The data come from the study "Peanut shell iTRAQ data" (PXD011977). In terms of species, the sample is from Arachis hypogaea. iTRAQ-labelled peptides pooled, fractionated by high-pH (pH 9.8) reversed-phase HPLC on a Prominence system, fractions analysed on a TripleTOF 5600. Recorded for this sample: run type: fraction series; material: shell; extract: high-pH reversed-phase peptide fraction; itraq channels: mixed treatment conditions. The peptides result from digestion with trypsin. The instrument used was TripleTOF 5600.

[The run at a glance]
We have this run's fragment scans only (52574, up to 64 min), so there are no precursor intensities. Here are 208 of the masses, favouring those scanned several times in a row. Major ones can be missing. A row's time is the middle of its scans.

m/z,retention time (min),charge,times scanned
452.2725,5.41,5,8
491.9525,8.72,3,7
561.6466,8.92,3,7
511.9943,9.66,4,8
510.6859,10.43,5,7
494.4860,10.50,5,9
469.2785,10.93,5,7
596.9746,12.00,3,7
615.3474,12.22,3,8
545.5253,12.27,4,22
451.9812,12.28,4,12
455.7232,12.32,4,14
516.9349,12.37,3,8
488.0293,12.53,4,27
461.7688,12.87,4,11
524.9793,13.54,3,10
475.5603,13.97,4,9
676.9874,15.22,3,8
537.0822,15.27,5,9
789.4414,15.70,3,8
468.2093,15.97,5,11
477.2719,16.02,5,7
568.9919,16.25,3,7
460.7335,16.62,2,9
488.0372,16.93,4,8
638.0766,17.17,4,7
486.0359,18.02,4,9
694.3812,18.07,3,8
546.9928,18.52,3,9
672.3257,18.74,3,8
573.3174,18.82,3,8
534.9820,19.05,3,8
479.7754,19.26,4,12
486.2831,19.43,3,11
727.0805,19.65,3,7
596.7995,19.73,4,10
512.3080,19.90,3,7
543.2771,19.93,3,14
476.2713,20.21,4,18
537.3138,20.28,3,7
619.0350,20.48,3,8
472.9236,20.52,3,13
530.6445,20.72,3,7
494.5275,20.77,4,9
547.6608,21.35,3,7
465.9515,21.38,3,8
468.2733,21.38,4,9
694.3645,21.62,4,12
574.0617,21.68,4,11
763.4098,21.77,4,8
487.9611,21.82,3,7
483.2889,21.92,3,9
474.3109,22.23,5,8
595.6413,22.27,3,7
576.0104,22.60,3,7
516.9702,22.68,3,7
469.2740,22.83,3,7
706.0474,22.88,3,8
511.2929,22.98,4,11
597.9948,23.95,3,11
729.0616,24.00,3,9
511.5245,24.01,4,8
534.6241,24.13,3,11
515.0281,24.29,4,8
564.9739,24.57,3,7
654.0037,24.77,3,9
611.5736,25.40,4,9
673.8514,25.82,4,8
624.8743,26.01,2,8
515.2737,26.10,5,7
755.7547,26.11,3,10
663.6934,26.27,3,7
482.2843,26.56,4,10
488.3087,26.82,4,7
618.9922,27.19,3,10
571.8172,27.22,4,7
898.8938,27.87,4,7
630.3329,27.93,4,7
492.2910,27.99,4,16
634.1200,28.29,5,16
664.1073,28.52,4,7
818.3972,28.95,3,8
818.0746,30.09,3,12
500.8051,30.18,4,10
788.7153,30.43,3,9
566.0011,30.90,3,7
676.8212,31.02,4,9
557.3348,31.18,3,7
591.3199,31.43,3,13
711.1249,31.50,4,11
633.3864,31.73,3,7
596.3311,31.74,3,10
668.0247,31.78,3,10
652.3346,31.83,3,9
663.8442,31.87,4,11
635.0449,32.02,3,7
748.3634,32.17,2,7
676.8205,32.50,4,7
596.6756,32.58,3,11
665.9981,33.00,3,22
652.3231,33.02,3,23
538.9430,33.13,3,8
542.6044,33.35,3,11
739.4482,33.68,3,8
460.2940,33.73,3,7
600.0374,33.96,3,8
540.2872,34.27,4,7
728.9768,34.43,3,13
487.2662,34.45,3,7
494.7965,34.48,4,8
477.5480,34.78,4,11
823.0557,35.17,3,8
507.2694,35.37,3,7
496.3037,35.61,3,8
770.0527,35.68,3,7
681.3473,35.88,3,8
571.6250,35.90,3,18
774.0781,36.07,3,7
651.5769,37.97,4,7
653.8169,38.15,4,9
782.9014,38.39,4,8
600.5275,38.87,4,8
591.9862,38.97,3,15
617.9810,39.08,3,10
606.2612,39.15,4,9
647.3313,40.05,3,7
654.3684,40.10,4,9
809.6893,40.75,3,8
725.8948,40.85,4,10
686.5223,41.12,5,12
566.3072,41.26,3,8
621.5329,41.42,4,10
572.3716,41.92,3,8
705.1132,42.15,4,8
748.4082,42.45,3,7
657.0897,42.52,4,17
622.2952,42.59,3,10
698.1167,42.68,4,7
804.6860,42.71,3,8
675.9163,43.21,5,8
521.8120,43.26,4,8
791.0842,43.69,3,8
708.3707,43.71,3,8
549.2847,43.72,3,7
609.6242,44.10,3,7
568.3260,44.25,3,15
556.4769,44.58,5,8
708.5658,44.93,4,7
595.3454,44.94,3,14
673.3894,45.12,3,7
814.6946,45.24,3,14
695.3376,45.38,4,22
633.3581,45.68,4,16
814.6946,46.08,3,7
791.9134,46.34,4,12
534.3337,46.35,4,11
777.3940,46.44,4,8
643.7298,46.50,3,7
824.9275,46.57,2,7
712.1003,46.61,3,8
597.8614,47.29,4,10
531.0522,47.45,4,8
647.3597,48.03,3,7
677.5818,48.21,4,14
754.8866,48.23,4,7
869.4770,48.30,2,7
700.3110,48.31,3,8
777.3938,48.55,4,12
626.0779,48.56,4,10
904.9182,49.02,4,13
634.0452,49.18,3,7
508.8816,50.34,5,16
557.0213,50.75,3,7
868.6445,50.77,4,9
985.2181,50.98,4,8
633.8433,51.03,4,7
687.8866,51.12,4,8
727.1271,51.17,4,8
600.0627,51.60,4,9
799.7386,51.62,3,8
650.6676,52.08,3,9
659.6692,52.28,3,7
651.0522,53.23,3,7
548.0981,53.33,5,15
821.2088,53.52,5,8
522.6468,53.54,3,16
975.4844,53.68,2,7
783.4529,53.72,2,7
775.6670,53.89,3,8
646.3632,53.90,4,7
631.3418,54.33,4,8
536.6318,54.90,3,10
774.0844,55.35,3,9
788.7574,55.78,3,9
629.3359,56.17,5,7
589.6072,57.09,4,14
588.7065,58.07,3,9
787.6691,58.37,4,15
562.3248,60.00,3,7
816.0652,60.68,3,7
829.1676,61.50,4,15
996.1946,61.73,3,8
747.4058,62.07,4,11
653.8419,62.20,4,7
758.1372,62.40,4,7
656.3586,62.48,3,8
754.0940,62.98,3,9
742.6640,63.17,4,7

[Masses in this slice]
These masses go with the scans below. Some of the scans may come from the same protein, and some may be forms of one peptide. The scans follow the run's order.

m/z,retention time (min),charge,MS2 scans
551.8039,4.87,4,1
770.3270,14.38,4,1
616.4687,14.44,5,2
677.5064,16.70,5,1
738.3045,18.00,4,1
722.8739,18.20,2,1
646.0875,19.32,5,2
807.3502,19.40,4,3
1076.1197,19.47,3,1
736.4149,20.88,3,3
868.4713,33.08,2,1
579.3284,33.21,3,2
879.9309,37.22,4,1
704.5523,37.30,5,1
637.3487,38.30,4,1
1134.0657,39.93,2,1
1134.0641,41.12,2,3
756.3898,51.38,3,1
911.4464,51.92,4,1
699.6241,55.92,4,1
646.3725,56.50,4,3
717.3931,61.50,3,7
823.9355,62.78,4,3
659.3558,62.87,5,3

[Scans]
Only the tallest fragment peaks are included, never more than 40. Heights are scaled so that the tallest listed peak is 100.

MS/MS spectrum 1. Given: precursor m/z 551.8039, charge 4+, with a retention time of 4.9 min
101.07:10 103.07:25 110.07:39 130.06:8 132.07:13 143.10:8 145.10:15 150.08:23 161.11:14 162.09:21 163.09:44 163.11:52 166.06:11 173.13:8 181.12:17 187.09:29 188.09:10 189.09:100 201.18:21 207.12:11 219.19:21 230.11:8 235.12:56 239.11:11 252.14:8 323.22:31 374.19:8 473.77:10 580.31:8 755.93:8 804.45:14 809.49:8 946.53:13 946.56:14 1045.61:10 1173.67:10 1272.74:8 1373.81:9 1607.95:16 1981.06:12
Fragment assignments: 946.53 b(6)
Top hit: (itraq8)-GGIDWLQFVN(deam)GFNK(itraq8) (outside chance); or (itraq8)-GGIDWLQFVNGFNK(itraq8) as its M+1 isotope (outside chance)

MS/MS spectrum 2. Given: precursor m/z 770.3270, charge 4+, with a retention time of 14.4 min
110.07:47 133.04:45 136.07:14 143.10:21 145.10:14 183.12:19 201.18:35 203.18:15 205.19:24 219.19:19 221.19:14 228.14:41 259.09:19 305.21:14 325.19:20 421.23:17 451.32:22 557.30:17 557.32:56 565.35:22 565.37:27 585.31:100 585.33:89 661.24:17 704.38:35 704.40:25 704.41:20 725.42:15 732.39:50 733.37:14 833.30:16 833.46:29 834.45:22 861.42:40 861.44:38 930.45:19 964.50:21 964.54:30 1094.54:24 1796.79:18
Fragment assignments: 110.07 immonium H, 133.04 immonium C(cam), 136.07 immonium Y, 228.14 b(2), 305.21 intact tag, 325.19 b(3), 451.32 y(1), 565.37 y(2), 585.31 b(5), 704.38 a(6), 732.39 b(6), 861.42 b(7), 964.50 y(6), 1796.79 y(13)
Top hit: RAPPYFEC(cam)TC(cam)GDTFDHC(cam)PAAC(cam)NK(itraq8) (probable)

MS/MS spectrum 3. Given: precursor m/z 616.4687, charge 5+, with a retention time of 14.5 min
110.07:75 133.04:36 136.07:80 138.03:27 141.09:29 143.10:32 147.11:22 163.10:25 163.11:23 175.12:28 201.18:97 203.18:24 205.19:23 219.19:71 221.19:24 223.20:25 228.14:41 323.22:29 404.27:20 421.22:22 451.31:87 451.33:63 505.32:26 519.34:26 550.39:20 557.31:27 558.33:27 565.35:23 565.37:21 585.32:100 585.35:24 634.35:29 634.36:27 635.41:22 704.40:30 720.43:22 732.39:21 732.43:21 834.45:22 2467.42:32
The same neutral mass as scan 2, in a different charge state and at about the same time. Shared peaks include scan 2's b(2), b(6), y(1) and y(2).
Fragment assignments: 110.07 immonium H, 136.07 immonium Y, 163.11 b(3)++, 228.14 b(2), 451.31 y(1), 557.31 a(5), 565.35 y(2), 585.32 b(5), 732.39 b(6)
Top hit: RAPPYFEC(cam)TC(cam)GDTFDHC(cam)PAAC(cam)NK(itraq8) (uncertain)

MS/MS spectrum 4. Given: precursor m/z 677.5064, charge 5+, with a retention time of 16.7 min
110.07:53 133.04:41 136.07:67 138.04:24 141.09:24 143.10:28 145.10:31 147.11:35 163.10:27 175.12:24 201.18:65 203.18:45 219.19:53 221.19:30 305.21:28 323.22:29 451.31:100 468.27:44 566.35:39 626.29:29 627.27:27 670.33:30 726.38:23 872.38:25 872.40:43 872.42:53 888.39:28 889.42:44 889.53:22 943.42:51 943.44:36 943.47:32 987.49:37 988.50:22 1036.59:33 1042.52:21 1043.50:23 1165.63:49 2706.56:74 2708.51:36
Fragment assignments: 110.07 immonium H, 136.07 immonium Y, 305.21 intact tag, 451.31 y(1), 566.35 y(2), 726.38 y(3), 889.53 b(5), 1036.59 b(6), 1165.63 b(7)
Top hit: (itraq8)-RAPPYFEC(cam)TC(cam)GDTFDHC(cam)PAAC(cam)N(deam)K(itraq8) (probable)

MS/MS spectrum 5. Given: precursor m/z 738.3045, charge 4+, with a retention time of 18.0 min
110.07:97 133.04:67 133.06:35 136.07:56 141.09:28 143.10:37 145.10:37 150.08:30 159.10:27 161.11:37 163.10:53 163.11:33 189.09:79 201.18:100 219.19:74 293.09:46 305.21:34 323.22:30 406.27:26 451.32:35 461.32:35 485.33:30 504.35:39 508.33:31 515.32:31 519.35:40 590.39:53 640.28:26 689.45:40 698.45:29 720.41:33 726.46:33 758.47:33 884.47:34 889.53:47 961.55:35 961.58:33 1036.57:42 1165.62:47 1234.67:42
Against scan 4, this peptide measures about 433.31 Da lighter. The peaks in common include scan 4's b(5), b(6) and b(7).
Fragment assignments: 110.07 immonium H, 136.07 immonium Y, 293.09 y(2), 305.21 intact tag, 461.32 b(1), 504.35 a(2), 515.32 b(2)-NH3, 726.46 b(4), 889.53 b(5), 1036.57 b(6), 1165.62 b(7)
Top hit: (itraq8)-RAPPYFEC(cam)TC(cam)GDTFDHC(cam)PAAC(cam)N (favoured)

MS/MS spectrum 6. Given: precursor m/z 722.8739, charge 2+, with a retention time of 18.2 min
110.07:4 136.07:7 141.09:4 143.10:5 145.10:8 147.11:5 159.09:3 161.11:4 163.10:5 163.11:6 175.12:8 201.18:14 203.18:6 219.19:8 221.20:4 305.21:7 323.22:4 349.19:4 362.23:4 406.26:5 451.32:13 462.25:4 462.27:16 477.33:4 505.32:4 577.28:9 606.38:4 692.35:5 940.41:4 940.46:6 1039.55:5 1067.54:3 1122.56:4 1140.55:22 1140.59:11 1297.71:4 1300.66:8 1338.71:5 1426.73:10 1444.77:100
Fragment assignments: 175.12 y(1), 305.21 intact tag, 349.19 y(3), 406.26 b(1), 462.27 y(4), 477.33 a(2), 505.32 b(2), 577.28 y(5), 606.38 b(3)
Top hit: (itraq8)-TVTFDDLSSR (probable)

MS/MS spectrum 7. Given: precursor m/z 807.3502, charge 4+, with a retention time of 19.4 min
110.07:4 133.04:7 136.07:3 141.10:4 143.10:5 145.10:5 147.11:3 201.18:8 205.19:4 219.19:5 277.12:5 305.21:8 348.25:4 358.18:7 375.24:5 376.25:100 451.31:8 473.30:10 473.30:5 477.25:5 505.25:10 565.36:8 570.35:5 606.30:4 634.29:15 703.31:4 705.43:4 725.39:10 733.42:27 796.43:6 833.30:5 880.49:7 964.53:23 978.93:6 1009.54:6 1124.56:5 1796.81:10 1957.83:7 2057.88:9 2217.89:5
Against scan 2, this peptide measures about 148.09 Da heavier. Shared peaks include that scan's y(1), y(2), y(6) and y(13). Shifted by that mass: scan 2's b(2) to 376.25 (b(1) here), b(6) to 880.49 (b(5) here).
Fragment assignments: 110.07 immonium H, 136.07 immonium Y, 277.12 internal FE, 348.25 a(1), 358.18 internal PPY, 376.25 b(1), 451.31 y(1), 473.30 b(2), 505.25 internal PPYF, 565.36 y(2), 570.35 b(3), 634.29 internal PPYFE, 725.39 y(3), 733.42 b(4), 796.43 y(4), 880.49 b(5), 964.53 y(6), 978.93 y(14)++, 1009.54 b(6), 1124.56 y(7), 1796.81 y(13), 2057.88 y(15), 2217.89 y(16)
Top hit: (itraq8)-APPYFEC(cam)TC(cam)GDTFDHC(cam)PAAC(cam)NK(itraq8) (secure)

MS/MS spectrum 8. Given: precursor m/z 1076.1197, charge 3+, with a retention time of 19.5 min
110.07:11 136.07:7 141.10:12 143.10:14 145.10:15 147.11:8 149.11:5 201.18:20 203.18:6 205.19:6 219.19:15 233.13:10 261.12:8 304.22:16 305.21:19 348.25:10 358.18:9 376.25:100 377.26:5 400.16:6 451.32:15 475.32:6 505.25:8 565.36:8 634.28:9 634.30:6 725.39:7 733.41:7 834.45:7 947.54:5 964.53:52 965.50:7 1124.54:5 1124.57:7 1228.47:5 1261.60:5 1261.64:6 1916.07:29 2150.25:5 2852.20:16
The same neutral mass as scan 7, at another charge and at about the same time. Shared peaks include scan 7's b(1), b(4), y(1), y(2), y(3), y(6) and y(7).
Fragment assignments: 110.07 immonium H, 136.07 immonium Y, 233.13 internal PY-CO, 261.12 internal PY, 305.21 intact tag, 348.25 a(1), 376.25 b(1), 400.16 internal C(cam)PAA, 451.32 y(1), 565.36 y(2), 725.39 y(3), 733.41 b(4), 964.53 y(6), 1124.54 y(7), 1261.60 y(8)
Top hit: (itraq8)-APPYFEC(cam)TC(cam)GDTFDHC(cam)PAAC(cam)NK(itraq8) (probable)

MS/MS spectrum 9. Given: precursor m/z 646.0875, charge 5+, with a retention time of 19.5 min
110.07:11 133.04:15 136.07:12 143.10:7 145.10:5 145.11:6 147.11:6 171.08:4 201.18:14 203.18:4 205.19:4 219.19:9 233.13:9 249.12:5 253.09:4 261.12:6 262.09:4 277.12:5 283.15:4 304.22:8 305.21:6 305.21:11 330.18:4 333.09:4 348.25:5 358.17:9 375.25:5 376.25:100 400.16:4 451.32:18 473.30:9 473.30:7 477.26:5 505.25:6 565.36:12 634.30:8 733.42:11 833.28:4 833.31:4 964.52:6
Same neutral mass as scan 7, at another charge and at about the same time. The peaks in common include scan 7's b(1), b(2), b(4), y(1), y(2) and y(6).
Fragment assignments: 110.07 immonium H, 136.07 immonium Y, 233.13 internal PY-CO, 249.12 internal TF, 253.09 internal DH, 261.12 internal PY, 262.09 internal C(cam)T, 277.12 internal FE, 305.21 intact tag, 333.09 internal C(cam)GD, 348.25 a(1), 358.17 internal PPY, 376.25 b(1), 400.16 internal FDH, 451.32 y(1), 473.30 b(2), 505.25 internal PPYF, 565.36 y(2), 733.42 b(4), 964.52 y(6)
Top hit: (itraq8)-APPYFEC(cam)TC(cam)GDTFDHC(cam)PAAC(cam)NK(itraq8) (probable)

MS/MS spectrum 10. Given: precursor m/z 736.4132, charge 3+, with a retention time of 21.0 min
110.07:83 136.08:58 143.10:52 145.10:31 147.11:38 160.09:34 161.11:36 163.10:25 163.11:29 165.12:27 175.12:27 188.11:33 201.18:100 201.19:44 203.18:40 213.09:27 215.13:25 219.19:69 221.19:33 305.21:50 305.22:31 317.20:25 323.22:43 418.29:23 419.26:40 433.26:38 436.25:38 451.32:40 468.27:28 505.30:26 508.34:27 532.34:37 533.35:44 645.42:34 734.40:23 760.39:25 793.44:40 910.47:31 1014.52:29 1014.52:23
Fragment assignments: 136.08 immonium Y, 175.12 y(1), 532.34 b(2), 645.42 b(3)
Top hit: (itraq8)-VQISSGYRIALLTYYR (outside chance)

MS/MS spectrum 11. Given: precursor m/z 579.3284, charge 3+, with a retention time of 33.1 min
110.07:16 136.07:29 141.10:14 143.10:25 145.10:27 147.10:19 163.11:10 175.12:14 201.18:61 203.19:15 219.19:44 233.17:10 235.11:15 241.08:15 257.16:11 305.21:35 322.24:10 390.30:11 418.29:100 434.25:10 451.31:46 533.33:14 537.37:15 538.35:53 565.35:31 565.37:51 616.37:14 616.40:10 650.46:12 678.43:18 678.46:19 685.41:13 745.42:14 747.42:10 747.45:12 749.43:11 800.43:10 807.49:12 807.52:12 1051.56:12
Fragment assignments: 305.21 intact tag, 390.30 a(1), 418.29 b(1), 451.31 y(1), 537.37 a(2), 538.35 y(2), 565.37 b(2), 650.46 a(3), 678.46 b(3), 685.41 y(3), 800.43 y(4), 807.49 b(4), 1051.56 b(6)
Top hit: (itraq8)-IFIEEDFSK(itraq8) (secure)

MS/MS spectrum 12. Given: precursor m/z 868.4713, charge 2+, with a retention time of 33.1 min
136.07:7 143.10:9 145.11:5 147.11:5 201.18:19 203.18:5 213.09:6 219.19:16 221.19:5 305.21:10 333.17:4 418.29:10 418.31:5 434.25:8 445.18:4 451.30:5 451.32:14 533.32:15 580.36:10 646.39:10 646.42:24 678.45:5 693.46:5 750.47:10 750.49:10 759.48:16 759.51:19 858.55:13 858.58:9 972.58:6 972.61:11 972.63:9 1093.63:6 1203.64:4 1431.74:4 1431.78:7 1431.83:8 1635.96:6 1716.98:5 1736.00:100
Same neutral mass as scan 11, at another charge and at about the same time. Recurring here: that scan's b(1), b(3) and y(1).
Fragment assignments: 418.29 b(1), 451.32 y(1), 678.45 b(3)
Top hit: (itraq8)-IFIEEDFSK(itraq8) (favoured)

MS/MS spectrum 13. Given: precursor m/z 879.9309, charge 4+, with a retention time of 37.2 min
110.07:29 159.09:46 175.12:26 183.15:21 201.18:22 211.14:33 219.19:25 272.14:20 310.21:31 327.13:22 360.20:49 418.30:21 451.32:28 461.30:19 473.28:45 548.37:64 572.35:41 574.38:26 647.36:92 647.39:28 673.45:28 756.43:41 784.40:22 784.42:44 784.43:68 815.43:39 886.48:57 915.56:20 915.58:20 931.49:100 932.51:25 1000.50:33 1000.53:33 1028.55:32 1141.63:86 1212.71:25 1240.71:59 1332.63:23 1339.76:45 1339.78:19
Fragment assignments: 175.12 y(1), 211.14 internal PL, 272.14 y(2)-NH3, 310.21 internal PLV, 360.20 y(3), 418.30 b(1), 473.28 y(4), 572.35 y(5), 647.36 b(3), 756.43 a(4), 784.43 b(4), 815.43 y(7), 886.48 y(8), 931.49 b(5), 1000.53 y(9), 1028.55 b(6), 1141.63 b(7), 1212.71 a(8), 1240.71 b(8), 1332.63 y(12), 1339.76 b(9)
Top hit: (itraq8)-LNDHFPLVVWQTGSGTQSNMNANEVIANR (secure)

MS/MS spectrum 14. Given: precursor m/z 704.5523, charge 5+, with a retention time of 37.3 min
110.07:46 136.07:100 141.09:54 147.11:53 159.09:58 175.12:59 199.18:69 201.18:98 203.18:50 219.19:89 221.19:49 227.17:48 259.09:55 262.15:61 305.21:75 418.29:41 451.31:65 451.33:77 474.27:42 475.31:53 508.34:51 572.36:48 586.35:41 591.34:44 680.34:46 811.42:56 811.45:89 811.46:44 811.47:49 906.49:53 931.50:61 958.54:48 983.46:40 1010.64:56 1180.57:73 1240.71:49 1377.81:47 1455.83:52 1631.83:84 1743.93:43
Fragment assignments: 110.07 immonium H, 159.09 immonium W, 175.12 y(1), 418.29 b(1), 474.27 y(4), 906.49 b(13)++, 931.50 b(5), 1180.57 y(22)-NH3++, 1240.71 b(8)
Top hit: (itraq8)-LNDHFPLVVWQTGSGTQSNMNANEVIAN(deam)R as its M+1 isotope (outside chance); or (itraq8)-LNDHFPLVVWQTGSGTQSNMNANEVIANR as its M+2 isotope (outside chance)

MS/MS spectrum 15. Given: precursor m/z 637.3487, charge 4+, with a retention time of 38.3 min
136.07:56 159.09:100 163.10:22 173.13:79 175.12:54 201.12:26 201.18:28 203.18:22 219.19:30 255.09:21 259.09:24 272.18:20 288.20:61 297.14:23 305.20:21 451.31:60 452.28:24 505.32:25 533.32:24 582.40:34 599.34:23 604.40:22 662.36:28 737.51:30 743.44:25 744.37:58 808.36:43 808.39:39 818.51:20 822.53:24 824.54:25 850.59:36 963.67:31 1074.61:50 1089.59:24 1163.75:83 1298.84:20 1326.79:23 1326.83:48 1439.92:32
Fragment assignments: 136.07 immonium Y, 159.09 immonium W, 175.12 y(1), 288.20 y(2), 737.51 b(1), 808.36 y(8), 850.59 b(2), 963.67 b(3), 1163.75 b(5), 1326.83 b(6), 1439.92 b(7)
Top hit: (itraq8)-K(itraq8)IIAEYIWIGGSGM(ox)DIR (secure)

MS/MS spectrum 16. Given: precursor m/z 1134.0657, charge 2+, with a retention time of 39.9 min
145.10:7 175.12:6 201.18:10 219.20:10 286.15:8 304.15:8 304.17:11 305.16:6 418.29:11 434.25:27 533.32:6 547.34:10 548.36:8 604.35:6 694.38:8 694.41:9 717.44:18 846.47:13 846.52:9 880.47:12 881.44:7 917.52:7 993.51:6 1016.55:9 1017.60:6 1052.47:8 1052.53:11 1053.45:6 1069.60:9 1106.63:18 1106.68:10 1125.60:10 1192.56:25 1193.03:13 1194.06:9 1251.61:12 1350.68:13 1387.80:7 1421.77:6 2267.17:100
Fragment assignments: 175.12 y(1), 434.25 b(1), 547.34 b(2), 694.38 y(6), 717.44 b(4), 846.47 b(5), 880.47 y(8), 917.52 b(6), 1069.60 b(8)-H2O, 1125.60 precursor-NH3++, 1251.61 y(12), 1350.68 y(13), 2267.17 precursor
Top hit: (itraq8)-ELGIEAVAQGDADLVSYGR (secure)

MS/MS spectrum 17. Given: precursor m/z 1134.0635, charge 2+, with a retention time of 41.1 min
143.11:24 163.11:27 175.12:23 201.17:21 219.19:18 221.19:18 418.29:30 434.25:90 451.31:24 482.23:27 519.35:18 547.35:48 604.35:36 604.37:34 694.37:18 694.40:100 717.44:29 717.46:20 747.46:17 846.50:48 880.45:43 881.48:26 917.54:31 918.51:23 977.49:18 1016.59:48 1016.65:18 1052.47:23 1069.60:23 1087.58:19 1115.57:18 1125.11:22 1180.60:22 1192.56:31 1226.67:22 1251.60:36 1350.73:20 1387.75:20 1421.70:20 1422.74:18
Same precursor as scan 16. The peaks in common include scan 16's b(1), b(4), b(6), y(1), y(8) and y(12).
Fragment assignments: 175.12 y(1), 434.25 b(1), 482.23 y(4), 519.35 a(2), 604.37 b(3), 694.40 y(6), 717.44 b(4), 846.50 b(5), 880.45 y(8), 917.54 b(6), 977.49 y(9)-H2O, 1016.59 b(7), 1069.60 b(8)-H2O, 1125.11 precursor-H2O++, 1251.60 y(12), 1387.75 b(11), 1421.70 y(14)
Top hit: (itraq8)-ELGIEAVAQGDADLVSYGR (secure)

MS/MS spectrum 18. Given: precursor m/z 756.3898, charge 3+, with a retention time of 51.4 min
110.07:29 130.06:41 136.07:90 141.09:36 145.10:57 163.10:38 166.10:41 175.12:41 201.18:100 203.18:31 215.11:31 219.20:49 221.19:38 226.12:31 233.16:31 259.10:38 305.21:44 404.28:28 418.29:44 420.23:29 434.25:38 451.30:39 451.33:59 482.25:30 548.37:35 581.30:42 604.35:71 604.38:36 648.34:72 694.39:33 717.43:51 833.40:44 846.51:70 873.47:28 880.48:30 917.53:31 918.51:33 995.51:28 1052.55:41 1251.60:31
Same neutral mass as scan 16, at another charge, but 11 min later. Shared peaks include scan 16's b(1), b(6), y(1) and y(12).
Fragment assignments: 136.07 immonium Y, 175.12 y(1), 215.11 y(2)-NH3, 434.25 b(1), 581.30 y(5), 604.35 b(3), 694.39 y(6), 917.53 b(6), 1251.60 y(12)
Top hit: (itraq8)-ELGIEAVAQGDADLVSYGR (probable)

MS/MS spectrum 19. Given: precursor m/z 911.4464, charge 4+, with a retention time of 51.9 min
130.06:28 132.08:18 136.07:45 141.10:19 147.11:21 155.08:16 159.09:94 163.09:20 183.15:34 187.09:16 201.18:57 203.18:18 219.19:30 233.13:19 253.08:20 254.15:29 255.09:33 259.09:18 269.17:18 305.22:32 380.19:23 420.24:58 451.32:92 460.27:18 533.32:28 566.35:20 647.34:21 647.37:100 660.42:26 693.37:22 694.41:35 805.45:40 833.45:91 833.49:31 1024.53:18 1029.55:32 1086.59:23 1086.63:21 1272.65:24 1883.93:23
Fragment assignments: 159.09 immonium W, 254.15 internal PVG, 305.22 intact tag, 420.24 b(1), 451.32 y(1), 533.32 b(2), 566.35 y(2), 647.37 b(3), 694.41 y(4), 833.45 b(4), 1024.53 y(7), 1029.55 b(6), 1086.59 b(7), 1272.65 b(8), 1883.93 y(15)
Top hit: (itraq8)-DINWPVGWPIGGYPGPQGPYYC(cam)GIGADK(itraq8) (probable)

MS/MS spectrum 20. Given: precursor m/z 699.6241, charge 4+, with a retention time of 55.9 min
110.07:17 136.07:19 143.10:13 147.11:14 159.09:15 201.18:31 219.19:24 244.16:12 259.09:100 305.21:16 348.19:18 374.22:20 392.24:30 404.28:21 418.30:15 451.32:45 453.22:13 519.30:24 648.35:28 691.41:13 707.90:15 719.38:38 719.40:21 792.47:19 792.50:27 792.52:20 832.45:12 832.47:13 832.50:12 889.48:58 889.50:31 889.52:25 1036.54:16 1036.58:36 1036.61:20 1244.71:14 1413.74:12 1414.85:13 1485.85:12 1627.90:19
Fragment assignments: 404.28 b(1), 451.32 y(1), 519.30 b(2), 648.35 b(3), 707.90 y(10)++, 719.38 b(4), 792.50 y(4), 832.47 b(5), 889.50 b(6), 1036.58 b(7), 1244.71 y(8), 1485.85 y(11), 1627.90 y(13)
Top hit: (itraq8)-VDEALGFMAAAGLTVDHPIMK(itraq8) as its M+1 isotope (secure)

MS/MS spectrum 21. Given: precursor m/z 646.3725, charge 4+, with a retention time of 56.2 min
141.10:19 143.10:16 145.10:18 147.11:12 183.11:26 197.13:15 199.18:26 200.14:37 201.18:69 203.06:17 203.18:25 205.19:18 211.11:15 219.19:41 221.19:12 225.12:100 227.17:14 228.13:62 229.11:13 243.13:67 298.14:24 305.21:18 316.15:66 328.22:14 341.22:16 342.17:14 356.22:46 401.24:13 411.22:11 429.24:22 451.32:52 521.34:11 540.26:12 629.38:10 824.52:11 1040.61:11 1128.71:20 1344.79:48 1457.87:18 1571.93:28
Fragment assignments: 225.12 b(2)-H2O, 243.13 b(2), 298.14 internal LSD-H2O, 305.21 intact tag, 316.15 internal LSD, 328.22 a(3), 342.17 internal NLN, 356.22 b(3), 429.24 internal LLSD, 451.32 y(1), 521.34 y(4)++, 540.26 b(5)-H2O, 629.38 y(6)++, 1128.71 y(5), 1344.79 y(7), 1457.87 y(8), 1571.93 y(9)
Top hit: (ac)-SLLSDLINLNLSESGTK(itraq8)K(itraq8) (secure)

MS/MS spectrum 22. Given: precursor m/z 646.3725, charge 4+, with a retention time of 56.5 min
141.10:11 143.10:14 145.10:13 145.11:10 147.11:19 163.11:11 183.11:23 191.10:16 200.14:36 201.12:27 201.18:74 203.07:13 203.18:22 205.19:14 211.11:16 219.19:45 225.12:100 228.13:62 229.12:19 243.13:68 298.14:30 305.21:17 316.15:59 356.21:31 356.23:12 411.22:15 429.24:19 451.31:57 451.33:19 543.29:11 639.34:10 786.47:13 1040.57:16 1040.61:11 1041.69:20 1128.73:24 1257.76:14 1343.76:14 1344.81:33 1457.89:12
Same precursor as scan 21 and at about the same time. Shared peaks include scan 21's b(2), b(3), y(5), y(7) and y(8).
Fragment assignments: 225.12 b(2)-H2O, 243.13 b(2), 298.14 internal LSD-H2O, 305.21 intact tag, 316.15 internal LSD, 356.21 b(3), 429.24 internal LLSD, 786.47 y(9)++, 1041.69 y(4), 1128.73 y(5), 1257.76 y(6), 1344.81 y(7), 1457.89 y(8)
Top hit: (ac)-SLLSDLINLNLSESGTK(itraq8)K(itraq8) (probable)

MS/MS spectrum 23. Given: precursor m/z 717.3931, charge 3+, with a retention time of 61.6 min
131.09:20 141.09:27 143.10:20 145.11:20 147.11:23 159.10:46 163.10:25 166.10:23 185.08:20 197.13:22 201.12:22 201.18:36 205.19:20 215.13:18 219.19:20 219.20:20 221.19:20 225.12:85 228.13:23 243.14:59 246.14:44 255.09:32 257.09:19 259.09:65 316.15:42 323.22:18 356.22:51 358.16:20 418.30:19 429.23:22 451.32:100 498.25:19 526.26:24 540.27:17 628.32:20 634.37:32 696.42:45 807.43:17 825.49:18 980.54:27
Compared with scan 21, the neutral mass is about 432.30 Da lighter. Shared peaks include that scan's b(2), b(3) and y(1).
Fragment assignments: 225.12 b(2)-H2O, 243.14 b(2), 316.15 internal LSD, 356.22 b(3), 451.32 y(1), 540.27 b(5)-H2O, 696.42 y(4)
Top hit: (ac)-SLLSDLINLNLSESGTK(itraq8) (probable)

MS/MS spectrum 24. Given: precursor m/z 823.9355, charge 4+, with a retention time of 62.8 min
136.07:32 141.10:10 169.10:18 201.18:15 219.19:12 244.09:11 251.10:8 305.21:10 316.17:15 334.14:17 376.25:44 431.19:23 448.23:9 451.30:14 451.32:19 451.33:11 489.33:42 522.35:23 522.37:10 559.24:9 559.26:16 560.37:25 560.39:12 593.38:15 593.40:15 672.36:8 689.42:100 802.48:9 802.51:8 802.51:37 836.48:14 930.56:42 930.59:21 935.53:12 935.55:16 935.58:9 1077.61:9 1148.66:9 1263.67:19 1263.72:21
Fragment assignments: 136.07 immonium Y, 169.10 internal PA, 244.09 internal DQ, 316.17 internal FPA, 334.14 internal FAD, 376.25 b(1), 451.32 y(1), 489.33 b(2), 522.35 y(2), 560.37 b(3), 593.38 y(3), 689.42 b(4), 802.51 b(5), 836.48 y(5), 930.56 b(6), 935.55 y(6), 1077.61 b(7), 1148.66 b(8), 1263.67 b(9)
Top hit: (itraq8)-AIAEIQFADYIFPAFDQIVNEAAK(itraq8) (secure)

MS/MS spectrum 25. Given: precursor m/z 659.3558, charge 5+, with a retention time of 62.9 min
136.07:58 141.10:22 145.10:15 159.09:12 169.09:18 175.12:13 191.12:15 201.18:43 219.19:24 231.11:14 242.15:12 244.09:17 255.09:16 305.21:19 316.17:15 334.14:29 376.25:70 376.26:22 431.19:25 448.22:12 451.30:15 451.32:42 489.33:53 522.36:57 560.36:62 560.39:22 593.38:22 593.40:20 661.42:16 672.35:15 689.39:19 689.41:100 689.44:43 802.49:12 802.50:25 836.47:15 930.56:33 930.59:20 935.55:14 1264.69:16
Same neutral mass as scan 24, at another charge and at about the same time. The peaks in common include scan 24's b(3), b(4), b(5), b(6), y(1), y(2), y(5) and y(6).
Fragment assignments: 136.07 immonium Y, 242.15 internal IQ, 305.21 intact tag, 316.17 internal FPA, 334.14 internal FAD, 376.25 b(1), 431.19 internal PAFD, 451.32 y(1), 489.33 b(2), 522.36 y(2), 560.36 b(3), 593.40 y(3), 661.42 a(4), 689.41 b(4), 802.50 b(5), 836.47 y(5), 930.56 b(6), 935.55 y(6)
Top hit: (itraq8)-AIAEIQFADYIFPAFDQIVNEAAK(itraq8) (probable)

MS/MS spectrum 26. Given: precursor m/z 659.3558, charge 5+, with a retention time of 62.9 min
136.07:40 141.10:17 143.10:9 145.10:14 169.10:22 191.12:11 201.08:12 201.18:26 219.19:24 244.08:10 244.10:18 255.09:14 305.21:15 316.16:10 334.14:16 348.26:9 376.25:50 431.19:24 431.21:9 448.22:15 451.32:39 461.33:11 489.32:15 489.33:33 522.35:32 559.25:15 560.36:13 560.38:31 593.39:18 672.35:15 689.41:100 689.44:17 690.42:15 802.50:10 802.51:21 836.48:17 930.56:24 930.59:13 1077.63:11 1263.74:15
The same precursor as scan 25 and at about the same time. The peaks in common include that scan's b(2), b(4), b(5), b(6), y(1), y(2), y(3) and y(5).
Fragment assignments: 136.07 immonium Y, 169.10 internal PA, 305.21 intact tag, 316.16 internal FPA, 334.14 internal FAD, 348.26 a(1), 376.25 b(1), 431.19 internal PAFD, 451.32 y(1), 461.33 a(2), 489.33 b(2), 522.35 y(2), 559.25 internal PAFDQ, 560.38 b(3), 593.39 y(3), 689.41 b(4), 802.50 b(5), 836.48 y(5), 930.56 b(6), 1077.63 b(7)
Top hit: (itraq8)-AIAEIQFADYIFPAFDQIVNEAAK(itraq8) (probable)

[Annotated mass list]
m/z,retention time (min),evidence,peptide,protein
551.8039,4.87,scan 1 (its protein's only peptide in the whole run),(itraq8)-GGIDWLQFVN(deam)GFNK(itraq8) (only a guess),"TLDc domain-containing protein (A0A444X5B2), if the peptide is right (rests on one peptide)"
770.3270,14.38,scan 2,RAPPYFEC(cam)TC(cam)GDTFDHC(cam)PAAC(cam)NK(itraq8),Bowman-Birk type proteinase inhibitor B-II (P01067)
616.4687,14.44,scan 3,RAPPYFEC(cam)TC(cam)GDTFDHC(cam)PAAC(cam)NK(itraq8) (uncertain),"Bowman-Birk type proteinase inhibitor B-II (P01067), if the peptide is right"
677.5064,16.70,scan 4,(itraq8)-RAPPYFEC(cam)TC(cam)GDTFDHC(cam)PAAC(cam)N(deam)K(itraq8),Bowman-Birk type proteinase inhibitor B-II (P01067)
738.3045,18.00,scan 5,(itraq8)-RAPPYFEC(cam)TC(cam)GDTFDHC(cam)PAAC(cam)N (uncertain),"Bowman-Birk type proteinase inhibitor B-II (P01067), if the peptide is right"
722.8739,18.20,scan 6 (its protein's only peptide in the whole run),(itraq8)-TVTFDDLSSR,Phospho-2-dehydro-3-deoxyheptonate aldolase (A0A444X0M0) (rests on one peptide)
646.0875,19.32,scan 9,(itraq8)-APPYFEC(cam)TC(cam)GDTFDHC(cam)PAAC(cam)NK(itraq8),Bowman-Birk type proteinase inhibitor B-II (P01067)
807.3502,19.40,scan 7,(itraq8)-APPYFEC(cam)TC(cam)GDTFDHC(cam)PAAC(cam)NK(itraq8),Bowman-Birk type proteinase inhibitor B-II (P01067)
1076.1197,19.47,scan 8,(itraq8)-APPYFEC(cam)TC(cam)GDTFDHC(cam)PAAC(cam)NK(itraq8),Bowman-Birk type proteinase inhibitor B-II (P01067)
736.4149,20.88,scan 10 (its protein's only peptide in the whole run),(itraq8)-VQISSGYRIALLTYYR (only a guess),"Aminotransferase-like plant mobile domain-containing protein (A0A444Y6D4), if the peptide is right (rests on one peptide)"
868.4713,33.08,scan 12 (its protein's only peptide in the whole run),(itraq8)-IFIEEDFSK(itraq8) (uncertain),"TLDc domain-containing protein (A0A444X5B2), if the peptide is right (rests on one peptide)"
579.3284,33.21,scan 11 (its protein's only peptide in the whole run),(itraq8)-IFIEEDFSK(itraq8),TLDc domain-containing protein (A0A444X5B2) (rests on one peptide)
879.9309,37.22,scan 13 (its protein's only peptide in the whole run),(itraq8)-LNDHFPLVVWQTGSGTQSNMNANEVIANR,fumarate hydratase (A0A445ARD2) (rests on one peptide)
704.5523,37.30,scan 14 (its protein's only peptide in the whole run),(itraq8)-LNDHFPLVVWQTGSGTQSNMNANEVIAN(deam)R as its M+1 isotope (only a guess),"fumarate hydratase (A0A445ARD2), if the peptide is right (rests on one peptide)"
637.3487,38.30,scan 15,(itraq8)-K(itraq8)IIAEYIWIGGSGM(ox)DIR,Glutamine synthetase (A0A445D1F4)
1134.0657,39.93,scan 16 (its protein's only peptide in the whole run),(itraq8)-ELGIEAVAQGDADLVSYGR,NADH:flavin oxidoreductase/NADH oxidase N-terminal domain-containing protein (A0A444WMX5) (rests on one peptide)
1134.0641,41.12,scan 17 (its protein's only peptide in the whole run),(itraq8)-ELGIEAVAQGDADLVSYGR,NADH:flavin oxidoreductase/NADH oxidase N-terminal domain-containing protein (A0A444WMX5) (rests on one peptide)
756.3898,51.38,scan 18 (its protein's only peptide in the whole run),(itraq8)-ELGIEAVAQGDADLVSYGR,NADH:flavin oxidoreductase/NADH oxidase N-terminal domain-containing protein (A0A444WMX5) (rests on one peptide)
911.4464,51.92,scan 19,(itraq8)-DINWPVGWPIGGYPGPQGPYYC(cam)GIGADK(itraq8),Glutamine synthetase (A0A445D1F4)
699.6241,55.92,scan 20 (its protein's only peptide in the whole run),(itraq8)-VDEALGFMAAAGLTVDHPIMK(itraq8) as its M+1 isotope,a variant or close relative of Phospho-2-dehydro-3-deoxyheptonate aldolase (A0A444X0M0) (rests on one peptide)
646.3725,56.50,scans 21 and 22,(ac)-SLLSDLINLNLSESGTK(itraq8)K(itraq8),Glutamine synthetase (A0A445D1F4)
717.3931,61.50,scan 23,(ac)-SLLSDLINLNLSESGTK(itraq8),Glutamine synthetase (A0A445D1F4)
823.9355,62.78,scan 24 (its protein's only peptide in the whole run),(itraq8)-AIAEIQFADYIFPAFDQIVNEAAK(itraq8),3-methyl-2-oxobutanoate dehydrogenase (2-methylpropanoyl-transferring) (A0A445D2C3) (rests on one peptide)
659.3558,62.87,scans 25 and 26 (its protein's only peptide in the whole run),(itraq8)-AIAEIQFADYIFPAFDQIVNEAAK(itraq8),3-methyl-2-oxobutanoate dehydrogenase (2-methylpropanoyl-transferring) (A0A445D2C3) (rests on one peptide)

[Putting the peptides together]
- Scans 2, 4, 7, 8 and 9: 2 peptides of Bowman-Birk type proteinase inhibitor B-II (P01067). These scans cover residues 14-36 of its 63 residues. Scans 3 and 5 may belong here too.
- Scans 6 and 20: 2 peptides of Phospho-2-dehydro-3-deoxyheptonate aldolase (Ahy_B10g101915, A0A444X0M0) or of its close relatives.
- Scans 15, 19, 21, 22 and 23: 4 peptides of Glutamine synthetase (Ahy_A05g022752, A0A445D1F4). These scans cover residues 2-35 and 139-166 of its 357 residues.